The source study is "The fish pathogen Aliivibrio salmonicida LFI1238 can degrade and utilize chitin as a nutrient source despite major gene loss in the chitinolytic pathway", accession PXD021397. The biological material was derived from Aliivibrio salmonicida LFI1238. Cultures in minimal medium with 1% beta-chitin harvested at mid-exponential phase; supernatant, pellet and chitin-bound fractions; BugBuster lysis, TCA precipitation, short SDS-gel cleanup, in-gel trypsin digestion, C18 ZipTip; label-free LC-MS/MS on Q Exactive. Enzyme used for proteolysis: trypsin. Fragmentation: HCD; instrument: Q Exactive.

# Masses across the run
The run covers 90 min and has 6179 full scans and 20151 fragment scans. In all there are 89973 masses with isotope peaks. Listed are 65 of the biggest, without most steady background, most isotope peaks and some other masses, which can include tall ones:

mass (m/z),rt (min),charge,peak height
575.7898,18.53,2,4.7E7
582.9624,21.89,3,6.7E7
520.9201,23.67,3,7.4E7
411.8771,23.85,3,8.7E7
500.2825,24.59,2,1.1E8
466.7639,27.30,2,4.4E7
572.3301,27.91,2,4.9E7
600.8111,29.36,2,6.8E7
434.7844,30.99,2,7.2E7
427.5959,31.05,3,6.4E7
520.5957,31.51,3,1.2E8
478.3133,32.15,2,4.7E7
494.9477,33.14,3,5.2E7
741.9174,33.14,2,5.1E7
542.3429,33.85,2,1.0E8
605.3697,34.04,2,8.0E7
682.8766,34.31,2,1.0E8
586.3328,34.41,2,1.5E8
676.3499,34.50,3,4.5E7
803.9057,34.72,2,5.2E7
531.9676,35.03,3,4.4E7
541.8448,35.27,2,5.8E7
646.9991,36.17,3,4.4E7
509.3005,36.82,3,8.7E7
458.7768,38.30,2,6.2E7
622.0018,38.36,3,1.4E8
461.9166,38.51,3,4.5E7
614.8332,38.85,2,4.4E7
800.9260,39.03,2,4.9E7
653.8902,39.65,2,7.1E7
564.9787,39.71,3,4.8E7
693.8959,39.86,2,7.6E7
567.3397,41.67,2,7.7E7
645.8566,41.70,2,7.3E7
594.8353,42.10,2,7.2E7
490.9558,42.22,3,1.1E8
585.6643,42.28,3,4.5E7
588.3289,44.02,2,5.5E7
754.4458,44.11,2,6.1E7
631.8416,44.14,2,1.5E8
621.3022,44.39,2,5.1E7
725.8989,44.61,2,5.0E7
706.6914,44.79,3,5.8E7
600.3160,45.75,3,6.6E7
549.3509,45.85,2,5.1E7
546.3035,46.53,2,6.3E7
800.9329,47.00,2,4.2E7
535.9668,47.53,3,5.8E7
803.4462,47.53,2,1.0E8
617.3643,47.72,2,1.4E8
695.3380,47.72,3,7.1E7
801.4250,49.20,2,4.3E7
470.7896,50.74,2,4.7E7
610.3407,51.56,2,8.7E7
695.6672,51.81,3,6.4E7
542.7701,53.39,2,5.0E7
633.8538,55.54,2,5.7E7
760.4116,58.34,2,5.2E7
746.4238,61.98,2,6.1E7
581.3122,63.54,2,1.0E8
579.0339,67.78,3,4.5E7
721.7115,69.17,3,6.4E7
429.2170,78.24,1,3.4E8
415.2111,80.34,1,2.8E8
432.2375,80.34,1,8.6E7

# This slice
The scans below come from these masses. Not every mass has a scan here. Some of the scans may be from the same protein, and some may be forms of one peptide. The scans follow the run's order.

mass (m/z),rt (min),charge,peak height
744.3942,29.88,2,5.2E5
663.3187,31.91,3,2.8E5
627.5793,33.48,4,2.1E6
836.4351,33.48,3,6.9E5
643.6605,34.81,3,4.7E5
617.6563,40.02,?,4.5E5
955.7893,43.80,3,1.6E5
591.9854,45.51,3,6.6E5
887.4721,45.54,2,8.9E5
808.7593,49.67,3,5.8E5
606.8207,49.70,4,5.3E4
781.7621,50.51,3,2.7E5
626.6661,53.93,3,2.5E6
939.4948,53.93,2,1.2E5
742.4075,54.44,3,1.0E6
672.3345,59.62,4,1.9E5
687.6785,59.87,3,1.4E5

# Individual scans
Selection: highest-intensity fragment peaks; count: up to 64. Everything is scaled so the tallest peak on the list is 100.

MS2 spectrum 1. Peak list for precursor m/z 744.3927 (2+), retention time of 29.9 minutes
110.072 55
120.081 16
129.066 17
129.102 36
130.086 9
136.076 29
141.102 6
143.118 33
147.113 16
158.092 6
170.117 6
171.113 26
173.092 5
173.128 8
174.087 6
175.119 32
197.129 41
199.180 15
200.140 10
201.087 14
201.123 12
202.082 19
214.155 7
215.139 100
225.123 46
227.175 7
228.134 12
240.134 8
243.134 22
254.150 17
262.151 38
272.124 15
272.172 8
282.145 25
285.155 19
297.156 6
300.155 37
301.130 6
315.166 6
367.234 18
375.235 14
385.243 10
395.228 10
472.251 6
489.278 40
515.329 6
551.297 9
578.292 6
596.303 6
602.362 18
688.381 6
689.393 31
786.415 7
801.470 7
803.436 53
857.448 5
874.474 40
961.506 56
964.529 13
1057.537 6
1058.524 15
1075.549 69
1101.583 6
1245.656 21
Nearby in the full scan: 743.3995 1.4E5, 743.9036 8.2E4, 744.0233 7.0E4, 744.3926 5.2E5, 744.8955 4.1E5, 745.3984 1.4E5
Peptide: EIGLNSANSINISR
Chance of being right: 0.99
Assignments: 175.119 [y1], 262.151 [y2], 375.235 [y3], 489.278 [y4], 602.362 [y5], 689.393 [y6], 803.436 [y7], 874.474 [y8], 961.506 [y9], 1075.549 [y10], 1245.656 [y12], 243.134 [b2], 300.155 [b3], 158.092 [y1-NH3], 472.251 [y4-NH3], 786.415 [y7-NH3], 857.448 [y8-NH3], 1057.537 [y10-H2O], 1058.524 [y10-NH3], 225.123 [b2-H2O], 282.145 [b3-H2O], 395.228 [b4-H2O], 596.303 [b6-H2O], 215.139 [a2], 143.118 [int(IG-CO)], 171.113 [int(IG)], 173.128 [int(SI-CO)], 174.087 [int(NS-CO)], 200.140 [int(LN-CO)], 201.123 [int(SI)], 202.082 [int(NS)], 228.134 [int(LN)], 285.155 [int(GLN)], 297.156 [int(LNS-H2O)], 315.166 [int(LNS)]

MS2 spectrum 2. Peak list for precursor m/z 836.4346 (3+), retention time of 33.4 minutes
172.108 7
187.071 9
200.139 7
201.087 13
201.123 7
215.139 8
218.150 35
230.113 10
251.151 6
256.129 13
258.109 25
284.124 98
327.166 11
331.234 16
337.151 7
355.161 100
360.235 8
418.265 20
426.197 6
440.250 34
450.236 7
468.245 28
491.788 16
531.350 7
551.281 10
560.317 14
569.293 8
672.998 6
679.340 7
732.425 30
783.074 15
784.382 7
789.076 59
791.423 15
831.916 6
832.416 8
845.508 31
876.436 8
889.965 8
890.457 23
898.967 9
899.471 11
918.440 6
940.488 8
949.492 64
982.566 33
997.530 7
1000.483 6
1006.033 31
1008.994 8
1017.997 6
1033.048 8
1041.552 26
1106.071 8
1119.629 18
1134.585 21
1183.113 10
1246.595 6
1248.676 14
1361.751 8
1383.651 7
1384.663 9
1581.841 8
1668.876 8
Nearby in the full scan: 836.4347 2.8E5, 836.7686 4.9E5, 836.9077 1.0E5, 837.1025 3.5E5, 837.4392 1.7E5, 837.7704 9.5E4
Peptide: AAPGEALTQSGYIEHHLSNLSLAK
Chance of being right: 0.99
Assignments: 218.150 [y2], 331.234 [y3], 418.265 [y4], 531.350 [y5], 732.425 [y7], 845.508 [y8], 982.566 [y9], 491.788 [y9²⁺], 1119.629 [y10], 560.317 [y10²⁺], 1248.676 [y11], 1361.751 [y12], 1581.841 [y14], 791.423 [y14²⁺], 1668.876 [y15], 898.967 [y16²⁺], 949.492 [y17²⁺], 1006.033 [y18²⁺], 1041.552 [y19²⁺], 1106.071 [y20²⁺], 1134.585 [y21²⁺], 1183.113 [y22²⁺], 789.076 [y22³⁺], 426.197 [b5], 200.139 [y2-H2O], 201.123 [y2-NH3], 889.965 [y16-H2O²⁺], 890.457 [y16-NH3²⁺], 940.488 [y17-H2O²⁺], 997.530 [y18-NH3²⁺], 1033.048 [y19-NH3²⁺], 187.071 [int(GE)], 201.087 [int(EA)], 215.139 [int(LT)], 230.113 [int(TQ)], 251.151 [int(HL)], 258.109 [int(GEA)], 284.124 [int(PGE)], 355.161 [int(APGE)], 468.245 [int(PGEAL)], 569.293 [int(PGEALT)], 899.471 [y16²⁺ 13C]

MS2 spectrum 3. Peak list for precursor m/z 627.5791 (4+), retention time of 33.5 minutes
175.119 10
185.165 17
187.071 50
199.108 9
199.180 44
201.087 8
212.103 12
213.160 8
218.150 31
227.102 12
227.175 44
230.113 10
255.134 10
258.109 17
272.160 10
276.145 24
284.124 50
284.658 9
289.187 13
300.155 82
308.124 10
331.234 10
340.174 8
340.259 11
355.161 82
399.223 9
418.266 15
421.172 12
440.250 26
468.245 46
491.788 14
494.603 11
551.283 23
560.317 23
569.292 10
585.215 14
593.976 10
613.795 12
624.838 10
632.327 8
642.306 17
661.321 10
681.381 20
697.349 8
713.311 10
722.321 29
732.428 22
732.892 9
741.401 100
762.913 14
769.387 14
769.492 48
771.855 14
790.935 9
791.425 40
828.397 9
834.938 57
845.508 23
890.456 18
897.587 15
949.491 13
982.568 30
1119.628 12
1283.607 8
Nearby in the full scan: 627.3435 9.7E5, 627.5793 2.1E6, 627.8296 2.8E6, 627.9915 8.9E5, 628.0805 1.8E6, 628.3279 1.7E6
The same neutral mass as scan 2, in a different charge state and at about the same time. Shared peaks include that scan's y7, y8, y9, y9²⁺, y10, y10²⁺, y14²⁺ and y17²⁺.
Peptide: AAPGEALTQSGYIEHHLSNLSLAK
Chance of being right: 0.99
Assignments: 218.150 [y2], 331.234 [y3], 418.266 [y4], 732.428 [y7], 845.508 [y8], 982.568 [y9], 491.788 [y9²⁺], 1119.628 [y10], 560.317 [y10²⁺], 624.838 [y11²⁺], 681.381 [y12²⁺], 762.913 [y13²⁺], 791.425 [y14²⁺], 834.938 [y15²⁺], 949.491 [y17²⁺], 697.349 [b20³⁺], 890.456 [y16-NH3²⁺], 258.109 [int(GEA)], 272.160 [int(SLA)], 284.124 [int(PGE)], 308.124 [int(SGY)], 355.161 [int(APGE)], 468.245 [int(PGEAL)], 569.292 [int(PGEALT)]
Likely also present: DALVPEENDKPTVIALR/3 at m/z 627.34, with 175.119 [y1], 187.071 [b2], 300.155 [b3], 399.223 [b4], 769.492 [y7], 897.587 [y8]

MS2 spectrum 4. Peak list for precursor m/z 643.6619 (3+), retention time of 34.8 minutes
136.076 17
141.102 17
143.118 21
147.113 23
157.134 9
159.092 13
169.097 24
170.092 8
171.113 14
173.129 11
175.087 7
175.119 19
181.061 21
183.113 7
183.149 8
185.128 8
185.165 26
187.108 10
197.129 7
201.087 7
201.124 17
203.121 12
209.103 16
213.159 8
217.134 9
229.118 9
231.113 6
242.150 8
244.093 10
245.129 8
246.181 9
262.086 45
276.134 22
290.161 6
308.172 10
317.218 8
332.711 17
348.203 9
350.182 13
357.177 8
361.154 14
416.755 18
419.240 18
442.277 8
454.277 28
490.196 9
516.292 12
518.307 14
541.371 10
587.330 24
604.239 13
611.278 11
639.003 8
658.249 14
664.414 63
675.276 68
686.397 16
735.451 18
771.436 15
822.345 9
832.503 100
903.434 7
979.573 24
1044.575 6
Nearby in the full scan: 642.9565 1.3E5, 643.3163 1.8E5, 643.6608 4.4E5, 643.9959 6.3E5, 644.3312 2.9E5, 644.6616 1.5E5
Peptide: NM(+15.99)VENAFQFPAPIHAVK
Chance of being right: 0.99
Assignments: 147.113 [y1], 246.181 [y2], 317.218 [y3], 454.277 [y4], 664.414 [y6], 332.711 [y6²⁺], 735.451 [y7], 832.503 [y8], 416.755 [y8²⁺], 979.573 [y9], 262.086 [b2], 361.154 [b3], 490.196 [b4], 604.239 [b5], 675.276 [b6], 822.345 [b7], 611.278 [b6-CH4SO], 658.249 [b6-NH3], 141.102 [int(PA-CO)], 143.118 [int(AV-CO)], 169.097 [int(PA)], 171.113 [int(AV)], 201.124 [int(VE-CO)], 209.103 [int(HA)], 217.134 [int(FP-CO)], 229.118 [int(VE)], 244.093 [int(EN)], 245.129 [int(FP)], 276.134 [int(FQ)], 308.172 [int(HAV)], 348.203 [int(PIH)], 419.240 [int(APIH)], 516.292 [int(PAPIH)], 518.307 [int(PIHAV)], 587.330 [int(PAPIHA)]

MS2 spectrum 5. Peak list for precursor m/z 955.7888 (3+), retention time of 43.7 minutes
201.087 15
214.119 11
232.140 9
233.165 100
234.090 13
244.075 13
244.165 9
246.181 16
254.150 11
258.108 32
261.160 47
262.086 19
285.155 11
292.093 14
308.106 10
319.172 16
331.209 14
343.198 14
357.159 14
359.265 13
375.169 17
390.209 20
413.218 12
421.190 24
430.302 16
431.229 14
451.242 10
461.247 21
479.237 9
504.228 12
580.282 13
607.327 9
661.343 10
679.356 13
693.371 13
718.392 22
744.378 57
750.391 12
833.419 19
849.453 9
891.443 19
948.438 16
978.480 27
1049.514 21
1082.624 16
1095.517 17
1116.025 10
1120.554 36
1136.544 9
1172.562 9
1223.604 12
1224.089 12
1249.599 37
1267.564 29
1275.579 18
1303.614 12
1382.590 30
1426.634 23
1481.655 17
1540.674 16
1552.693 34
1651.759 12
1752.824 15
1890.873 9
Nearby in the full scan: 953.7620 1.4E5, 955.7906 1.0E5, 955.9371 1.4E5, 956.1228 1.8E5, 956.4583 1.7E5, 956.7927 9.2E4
Peptide: LFC(+57.02)TLGGNIHTVAVDGDFDDC(+57.02)QALVK
Chance of being right: 0.99
Assignments: 246.181 [y2], 359.265 [y3], 430.302 [y4], 718.392 [y6], 833.419 [y7], 948.438 [y8], 1095.517 [y9], 1267.564 [y11], 1382.590 [y12], 1481.655 [y13], 1552.693 [y14], 1651.759 [y15], 1752.824 [y16], 1116.025 [y21²⁺], 1172.562 [y22²⁺], 261.160 [b2], 421.190 [b3], 504.228 [b4-H2O], 233.165 [a2], 285.155 [int(GNI)], 357.159 [int(C(+57.02)TL-H2O)], 375.169 [int(C(+57.02)TL)]

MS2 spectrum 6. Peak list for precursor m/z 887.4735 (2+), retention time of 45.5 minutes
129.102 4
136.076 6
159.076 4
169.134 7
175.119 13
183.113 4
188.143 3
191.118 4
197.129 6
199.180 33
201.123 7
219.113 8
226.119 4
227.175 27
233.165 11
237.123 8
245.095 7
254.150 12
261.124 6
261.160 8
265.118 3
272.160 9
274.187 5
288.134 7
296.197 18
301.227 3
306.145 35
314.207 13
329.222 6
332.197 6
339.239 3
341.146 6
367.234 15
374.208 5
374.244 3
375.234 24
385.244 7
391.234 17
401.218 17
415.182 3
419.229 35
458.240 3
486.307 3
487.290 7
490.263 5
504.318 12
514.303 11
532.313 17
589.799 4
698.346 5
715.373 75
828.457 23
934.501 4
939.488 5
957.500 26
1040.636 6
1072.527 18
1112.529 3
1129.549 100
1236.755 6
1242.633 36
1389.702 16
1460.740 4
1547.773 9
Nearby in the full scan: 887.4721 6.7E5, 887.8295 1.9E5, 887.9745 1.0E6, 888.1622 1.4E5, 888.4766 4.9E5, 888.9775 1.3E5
Peptide: ILSAFIGDELPQDTVR
Chance of being right: 0.99
Assignments: 175.119 [y1], 274.187 [y2], 375.234 [y3], 490.263 [y4], 715.373 [y6], 828.457 [y7], 957.500 [y8], 1072.527 [y9], 1129.549 [y10], 1242.633 [y11], 1389.702 [y12], 1460.740 [y13], 1547.773 [y14], 227.175 [b2], 314.207 [b3], 385.244 [b4], 532.313 [b5], 698.346 [y6-NH3], 939.488 [y8-H2O], 1112.529 [y10-NH3], 296.197 [b3-H2O], 367.234 [b4-H2O], 514.303 [b5-H2O], 199.180 [a2], 504.318 [a5], 159.076 [int(SA)], 183.113 [int(LS-H2O)], 191.118 [int(AF-CO)], 201.123 [int(LS)], 219.113 [int(AF)], 226.119 [int(PQ)], 233.165 [int(FI-CO)], 254.150 [int(LSA-H2O)], 261.160 [int(FI)], 272.160 [int(LSA)], 288.134 [int(SAF-H2O)], 306.145 [int(SAF)], 332.197 [int(AFI)], 341.146 [int(PQD)], 415.182 [int(IGDE)], 419.229 [int(LSAF)]

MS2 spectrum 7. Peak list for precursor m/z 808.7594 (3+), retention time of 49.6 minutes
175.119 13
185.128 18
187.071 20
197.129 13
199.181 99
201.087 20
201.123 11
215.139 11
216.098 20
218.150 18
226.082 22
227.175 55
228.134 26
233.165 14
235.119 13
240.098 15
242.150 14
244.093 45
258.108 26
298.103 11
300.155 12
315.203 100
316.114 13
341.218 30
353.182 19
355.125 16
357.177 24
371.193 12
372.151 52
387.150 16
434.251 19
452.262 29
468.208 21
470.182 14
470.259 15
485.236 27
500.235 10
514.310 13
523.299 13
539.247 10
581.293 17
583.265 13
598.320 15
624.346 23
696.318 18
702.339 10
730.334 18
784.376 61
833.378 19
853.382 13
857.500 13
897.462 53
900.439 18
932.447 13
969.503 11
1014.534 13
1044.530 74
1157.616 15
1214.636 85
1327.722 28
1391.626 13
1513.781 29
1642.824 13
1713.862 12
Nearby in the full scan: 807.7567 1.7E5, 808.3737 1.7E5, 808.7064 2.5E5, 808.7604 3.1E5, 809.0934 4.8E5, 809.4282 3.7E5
Peptide: ILNEQLAEGEIGLFLC(+57.02)TAHPAK
Chance of being right: 0.99
Assignments: 218.150 [y2], 315.203 [y3], 452.262 [y4], 523.299 [y5], 624.346 [y6], 784.376 [y7], 897.462 [y8], 1044.530 [y9], 1157.616 [y10], 1214.636 [y11], 1327.722 [y12], 1513.781 [y14], 1642.824 [y15], 1713.862 [y16], 227.175 [b2], 341.218 [b3], 470.259 [b4], 598.320 [b5], 201.123 [y2-NH3], 434.251 [y4-H2O], 581.293 [b5-NH3], 199.181 [a2], 185.128 [int(LA)], 187.071 [int(EG)], 201.087 [int(AE)], 216.098 [int(NE-CO)], 226.082 [int(NE-H2O)], 228.134 [int(LN)], 235.119 [int(HP)], 240.098 [int(EQ-H2O)], 242.150 [int(QL)], 244.093 [int(NE)], 258.108 [int(EQ)], 298.103 [int(EGE-H2O)], 300.155 [int(GEI)], 316.114 [int(EGE)], 353.182 [int(EQL-H2O)], 357.177 [int(LNE)], 371.193 [int(EQL)], 372.151 [int(NEQ)], 387.150 [int(AEGE)], 470.182 [int(C(+57.02)TAH)], 485.236 [int(LNEQ)]

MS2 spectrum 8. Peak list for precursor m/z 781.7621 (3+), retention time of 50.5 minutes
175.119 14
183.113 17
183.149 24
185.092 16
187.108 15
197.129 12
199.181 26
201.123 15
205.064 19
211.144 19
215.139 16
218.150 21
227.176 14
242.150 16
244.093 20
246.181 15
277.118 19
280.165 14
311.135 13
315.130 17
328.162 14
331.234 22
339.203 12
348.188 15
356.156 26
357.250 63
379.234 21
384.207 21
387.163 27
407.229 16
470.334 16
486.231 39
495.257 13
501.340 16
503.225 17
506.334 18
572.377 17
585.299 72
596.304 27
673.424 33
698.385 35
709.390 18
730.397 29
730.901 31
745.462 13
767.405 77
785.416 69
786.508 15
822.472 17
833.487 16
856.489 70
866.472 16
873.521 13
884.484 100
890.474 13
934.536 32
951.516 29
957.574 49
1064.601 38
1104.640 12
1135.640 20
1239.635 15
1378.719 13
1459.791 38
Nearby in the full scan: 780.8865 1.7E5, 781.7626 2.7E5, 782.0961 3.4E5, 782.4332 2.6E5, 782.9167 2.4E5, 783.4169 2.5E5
Peptide: RDDVVISVPSGNFGNLTAGLLAK
Chance of being right: 0.99
Assignments: 218.150 [y2], 331.234 [y3], 501.340 [y5], 572.377 [y6], 673.424 [y7], 786.508 [y8], 957.574 [y10], 1104.640 [y11], 1459.791 [y15], 730.397 [y15²⁺], 387.163 [b3], 486.231 [b4], 585.299 [b5], 698.385 [b6], 785.416 [b7], 884.484 [b8], 1239.635 [b12], 201.123 [y2-NH3], 767.405 [b7-H2O], 384.207 [b7-H2O²⁺], 866.472 [b8-H2O], 856.489 [a8], 185.092 [int(PS)], 187.108 [int(SV)], 197.129 [int(VP)], 199.181 [int(LL-CO)], 215.139 [int(LT)], 227.176 [int(LL)], 242.150 [int(AGL)], 356.156 [int(PSGN)], 503.225 [int(PSGNF)], 730.901 [y15²⁺ 13C]

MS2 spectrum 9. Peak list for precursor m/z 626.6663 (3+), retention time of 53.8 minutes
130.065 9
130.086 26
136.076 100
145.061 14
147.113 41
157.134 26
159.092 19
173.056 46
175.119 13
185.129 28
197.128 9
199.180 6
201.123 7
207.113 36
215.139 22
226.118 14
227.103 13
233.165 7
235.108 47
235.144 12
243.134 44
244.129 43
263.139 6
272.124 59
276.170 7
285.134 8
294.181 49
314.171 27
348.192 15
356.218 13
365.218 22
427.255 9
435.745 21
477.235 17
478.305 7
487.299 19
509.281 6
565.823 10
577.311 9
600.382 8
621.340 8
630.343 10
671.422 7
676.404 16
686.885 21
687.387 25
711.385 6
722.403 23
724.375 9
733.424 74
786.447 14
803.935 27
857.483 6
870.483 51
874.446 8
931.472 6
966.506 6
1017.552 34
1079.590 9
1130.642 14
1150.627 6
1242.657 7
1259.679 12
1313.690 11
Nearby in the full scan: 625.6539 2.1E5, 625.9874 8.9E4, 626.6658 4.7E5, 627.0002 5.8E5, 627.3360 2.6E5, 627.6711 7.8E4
Peptide: DGVYALELFHGPTLAFK
Chance of being right: 0.99
Assignments: 147.113 [y1], 294.181 [y2], 365.218 [y3], 478.305 [y4], 676.404 [y6], 733.424 [y7], 870.483 [y8], 435.745 [y8²⁺], 1017.552 [y9], 509.281 [y9²⁺], 1130.642 [y10], 565.823 [y10²⁺], 1259.679 [y11], 630.343 [y11²⁺], 686.885 [y12²⁺], 722.403 [y13²⁺], 803.935 [y14²⁺], 173.056 [b2], 272.124 [b3], 130.086 [y1-NH3], 276.170 [y2-H2O], 348.192 [y3-NH3], 1242.657 [y11-NH3], 621.340 [y11-H2O²⁺], 145.061 [a2], 244.129 [a3], 157.134 [int(AL-CO)], 185.129 [int(AL)], 197.128 [int(TL-H2O)], 207.113 [int(YA-CO)], 215.139 [int(TL)], 235.108 [int(YA)], 235.144 [int(VY-CO)], 243.134 [int(LE)], 263.139 [int(VY)], 285.134 [int(FH)], 314.171 [int(ALE)], 356.218 [int(LEL)], 427.255 [int(ALEL)], 477.235 [int(YALE)], 136.076 [immonium Y], 687.387 [y12²⁺ 13C]

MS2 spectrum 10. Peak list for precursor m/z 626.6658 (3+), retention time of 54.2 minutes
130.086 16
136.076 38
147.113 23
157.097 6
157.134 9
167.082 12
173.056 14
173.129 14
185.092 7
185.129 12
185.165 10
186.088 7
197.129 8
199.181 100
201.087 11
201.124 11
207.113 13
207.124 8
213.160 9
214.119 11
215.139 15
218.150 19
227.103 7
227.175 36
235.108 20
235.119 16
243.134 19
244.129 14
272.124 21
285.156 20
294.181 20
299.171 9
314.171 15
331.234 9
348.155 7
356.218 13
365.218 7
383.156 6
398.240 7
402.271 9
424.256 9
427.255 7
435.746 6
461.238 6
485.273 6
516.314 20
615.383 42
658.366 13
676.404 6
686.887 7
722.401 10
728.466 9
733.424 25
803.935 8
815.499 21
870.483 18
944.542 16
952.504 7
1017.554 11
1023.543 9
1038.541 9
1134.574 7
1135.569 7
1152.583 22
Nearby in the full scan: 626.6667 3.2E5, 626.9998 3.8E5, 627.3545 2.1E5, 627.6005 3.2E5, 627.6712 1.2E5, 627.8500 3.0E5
Same precursor as scan 9 and at about the same time. Shared peaks include scan 9's y6, y7, y8, y8²⁺, y9, y12²⁺, y13²⁺ and y14²⁺.
Peptide: DGVYALELFHGPTLAFK
Chance of being right: 0.99
Assignments: 147.113 [y1], 294.181 [y2], 365.218 [y3], 676.404 [y6], 733.424 [y7], 870.483 [y8], 435.746 [y8²⁺], 1017.554 [y9], 686.887 [y12²⁺], 722.401 [y13²⁺], 803.935 [y14²⁺], 173.056 [b2], 272.124 [b3], 130.086 [y1-NH3], 244.129 [a3], 314.171 [int(ALE)], 136.076 [immonium Y]
Likely also present: IIEAFFPHPVLNPSESLVNAIAK/4 at m/z 627.35, with 218.150 [y2], 227.175 [b2], 331.234 [y3], 356.218 [b3], 402.271 [y4], 427.255 [b4], 516.314 [y5], 615.383 [y6], 728.466 [y7], 815.499 [y8], 944.542 [y9]

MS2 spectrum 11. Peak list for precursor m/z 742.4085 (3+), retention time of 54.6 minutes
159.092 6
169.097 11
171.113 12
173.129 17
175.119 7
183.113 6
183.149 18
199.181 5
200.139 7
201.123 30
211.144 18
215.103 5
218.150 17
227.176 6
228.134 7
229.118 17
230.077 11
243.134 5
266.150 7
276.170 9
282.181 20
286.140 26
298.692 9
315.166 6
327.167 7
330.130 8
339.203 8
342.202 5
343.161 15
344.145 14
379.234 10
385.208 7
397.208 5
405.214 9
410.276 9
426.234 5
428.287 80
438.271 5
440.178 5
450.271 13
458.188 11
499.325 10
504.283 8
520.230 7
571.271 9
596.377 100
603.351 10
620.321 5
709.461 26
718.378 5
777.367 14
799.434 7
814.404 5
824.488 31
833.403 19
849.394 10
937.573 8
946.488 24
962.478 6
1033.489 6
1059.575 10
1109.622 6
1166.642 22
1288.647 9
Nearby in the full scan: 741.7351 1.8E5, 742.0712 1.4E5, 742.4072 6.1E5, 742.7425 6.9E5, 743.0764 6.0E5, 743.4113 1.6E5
Peptide: FKEVVDDILGGDLDLPAPLAK
Chance of being right: 0.99
Assignments: 218.150 [y2], 428.287 [y4], 499.325 [y5], 596.377 [y6], 298.692 [y6²⁺], 709.461 [y7], 824.488 [y8], 937.573 [y9], 1109.622 [y11], 1166.642 [y12], 276.170 [b2], 405.214 [b3], 504.283 [b4], 603.351 [b5], 718.378 [b6], 833.403 [b7], 946.488 [b8], 1059.575 [b9], 1288.647 [b12], 200.139 [y2-H2O], 201.123 [y2-NH3], 410.276 [y4-H2O], 169.097 [int(PA)], 171.113 [int(LG)], 183.149 [int(LP-CO)], 199.181 [int(IL-CO)], 211.144 [int(LP)], 215.103 [int(VD)], 227.176 [int(IL)], 228.134 [int(LGG)], 229.118 [int(EV)], 230.077 [int(GGD)], 266.150 [int(PAP)], 282.181 [int(LPA)], 286.140 [int(GDL)], 330.130 [int(VDD)], 342.202 [int(DIL)], 343.161 [int(LGGD)], 344.145 [int(DDI)], 379.234 [int(LPAP)], 397.208 [int(DLPA)], 450.271 [int(PAPLA)]

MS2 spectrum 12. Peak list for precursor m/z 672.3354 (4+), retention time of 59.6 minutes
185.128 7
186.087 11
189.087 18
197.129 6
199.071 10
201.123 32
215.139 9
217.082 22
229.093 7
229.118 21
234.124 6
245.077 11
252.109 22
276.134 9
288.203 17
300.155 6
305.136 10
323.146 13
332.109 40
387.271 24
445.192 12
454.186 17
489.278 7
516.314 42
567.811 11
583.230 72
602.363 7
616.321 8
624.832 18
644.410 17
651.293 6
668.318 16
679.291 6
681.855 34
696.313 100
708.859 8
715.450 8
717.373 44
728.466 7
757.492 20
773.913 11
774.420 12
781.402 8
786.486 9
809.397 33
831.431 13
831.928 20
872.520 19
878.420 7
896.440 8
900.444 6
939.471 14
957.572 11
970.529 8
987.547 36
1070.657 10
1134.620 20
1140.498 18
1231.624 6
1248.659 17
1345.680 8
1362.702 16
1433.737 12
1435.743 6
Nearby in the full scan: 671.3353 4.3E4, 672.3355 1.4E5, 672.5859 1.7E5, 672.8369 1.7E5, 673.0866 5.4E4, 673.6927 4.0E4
Peptide: HNAMELLSEDLANNFDDLKEVLR
Chance of being right: 0.99
Assignments: 288.203 [y2], 387.271 [y3], 516.314 [y4], 644.410 [y5], 757.492 [y6], 872.520 [y7], 987.547 [y8], 1134.620 [y9], 567.811 [y9²⁺], 1248.659 [y10], 624.832 [y10²⁺], 1362.702 [y11], 681.855 [y11²⁺], 1433.737 [y12], 717.373 [y12²⁺], 773.913 [y13²⁺], 831.431 [y14²⁺], 939.471 [y16²⁺], 252.109 [b2], 323.146 [b3], 454.186 [b4], 583.230 [b5], 696.313 [b6], 809.397 [b7], 1140.498 [b10], 970.529 [y8-NH3], 1231.624 [y10-NH3], 616.321 [y10-NH3²⁺], 1345.680 [y11-NH3], 708.859 [y12-NH3²⁺], 305.136 [b3-H2O], 679.291 [b6-NH3], 878.420 [b8-H2O], 668.318 [a6], 781.402 [a7], 185.128 [int(LA)], 186.087 [int(NA)], 189.087 [int(SE-CO)], 199.071 [int(SE-H2O)], 201.123 [int(LS)], 217.082 [int(SE)], 229.093 [int(NN)], 229.118 [int(DL)], 245.077 [int(ED)], 300.155 [int(DLA)], 332.109 [int(SED)], 445.192 [int(LSED)], 774.420 [y13²⁺ 13C], 831.928 [y14²⁺ 13C]

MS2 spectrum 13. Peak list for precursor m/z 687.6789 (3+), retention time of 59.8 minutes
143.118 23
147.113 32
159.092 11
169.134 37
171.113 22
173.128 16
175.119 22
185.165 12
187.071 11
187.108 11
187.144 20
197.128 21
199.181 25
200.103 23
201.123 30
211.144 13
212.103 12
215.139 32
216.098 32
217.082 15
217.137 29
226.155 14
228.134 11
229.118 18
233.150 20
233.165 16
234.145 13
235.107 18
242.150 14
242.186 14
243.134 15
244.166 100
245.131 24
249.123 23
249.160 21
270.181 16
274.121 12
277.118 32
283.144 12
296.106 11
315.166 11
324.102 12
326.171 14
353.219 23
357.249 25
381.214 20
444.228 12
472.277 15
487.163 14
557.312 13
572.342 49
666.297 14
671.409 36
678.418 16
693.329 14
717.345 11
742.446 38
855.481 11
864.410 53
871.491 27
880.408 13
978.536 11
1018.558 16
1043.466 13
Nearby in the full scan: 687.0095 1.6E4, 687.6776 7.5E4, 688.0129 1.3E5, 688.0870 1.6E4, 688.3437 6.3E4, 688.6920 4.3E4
Peptide: LMAQIC(+57.02)YYFEAVSQLPK
Chance of being right: 0.99
Assignments: 147.113 [y1], 244.166 [y2], 357.249 [y3], 572.342 [y5], 671.409 [y6], 742.446 [y7], 871.491 [y8], 1018.558 [y9], 245.131 [b2], 444.228 [b4], 557.312 [b5], 717.345 [b6], 880.408 [b7], 1043.466 [b8], 226.155 [y2-H2O], 217.137 [a2], 315.166 [int(VSQ)], 487.163 [int(C(+57.02)YY)]

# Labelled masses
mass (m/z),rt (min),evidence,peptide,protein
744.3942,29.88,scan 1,EIGLNSANSINISR,thrC
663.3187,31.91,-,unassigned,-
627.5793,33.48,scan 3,AAPGEALTQSGYIEHHLSNLSLAK,atpB
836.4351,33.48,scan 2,AAPGEALTQSGYIEHHLSNLSLAK,atpB
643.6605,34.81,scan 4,NM(+15.99)VENAFQFPAPIHAVK,thrC
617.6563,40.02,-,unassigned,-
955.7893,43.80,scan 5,LFC(+57.02)TLGGNIHTVAVDGDFDDC(+57.02)QALVK,thrC
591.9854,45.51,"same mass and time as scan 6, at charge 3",ILSAFIGDELPQDTVR,thrC
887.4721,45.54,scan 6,ILSAFIGDELPQDTVR,thrC
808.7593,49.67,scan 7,ILNEQLAEGEIGLFLC(+57.02)TAHPAK,thrC
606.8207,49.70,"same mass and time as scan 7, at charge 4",ILNEQLAEGEIGLFLC(+57.02)TAHPAK,thrC
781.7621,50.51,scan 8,RDDVVISVPSGNFGNLTAGLLAK,thrC
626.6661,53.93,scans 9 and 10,DGVYALELFHGPTLAFK,thrC
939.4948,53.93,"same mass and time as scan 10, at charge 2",DGVYALELFHGPTLAFK,thrC
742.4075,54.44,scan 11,FKEVVDDILGGDLDLPAPLAK,thrC
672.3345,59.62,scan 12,HNAMELLSEDLANNFDDLKEVLR,thrC
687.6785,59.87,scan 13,LMAQIC(+57.02)YYFEAVSQLPK,thrC

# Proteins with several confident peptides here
- Scans 1, 4, 5, 6, 7, 8, 9, 10, 11, 12 and 13: 10 peptides of Threonine synthase (thrC, B6EKY6). These scans cover residues 56-105, 168-193, 204-234, 237-259 and 359-424 of its 427 residues.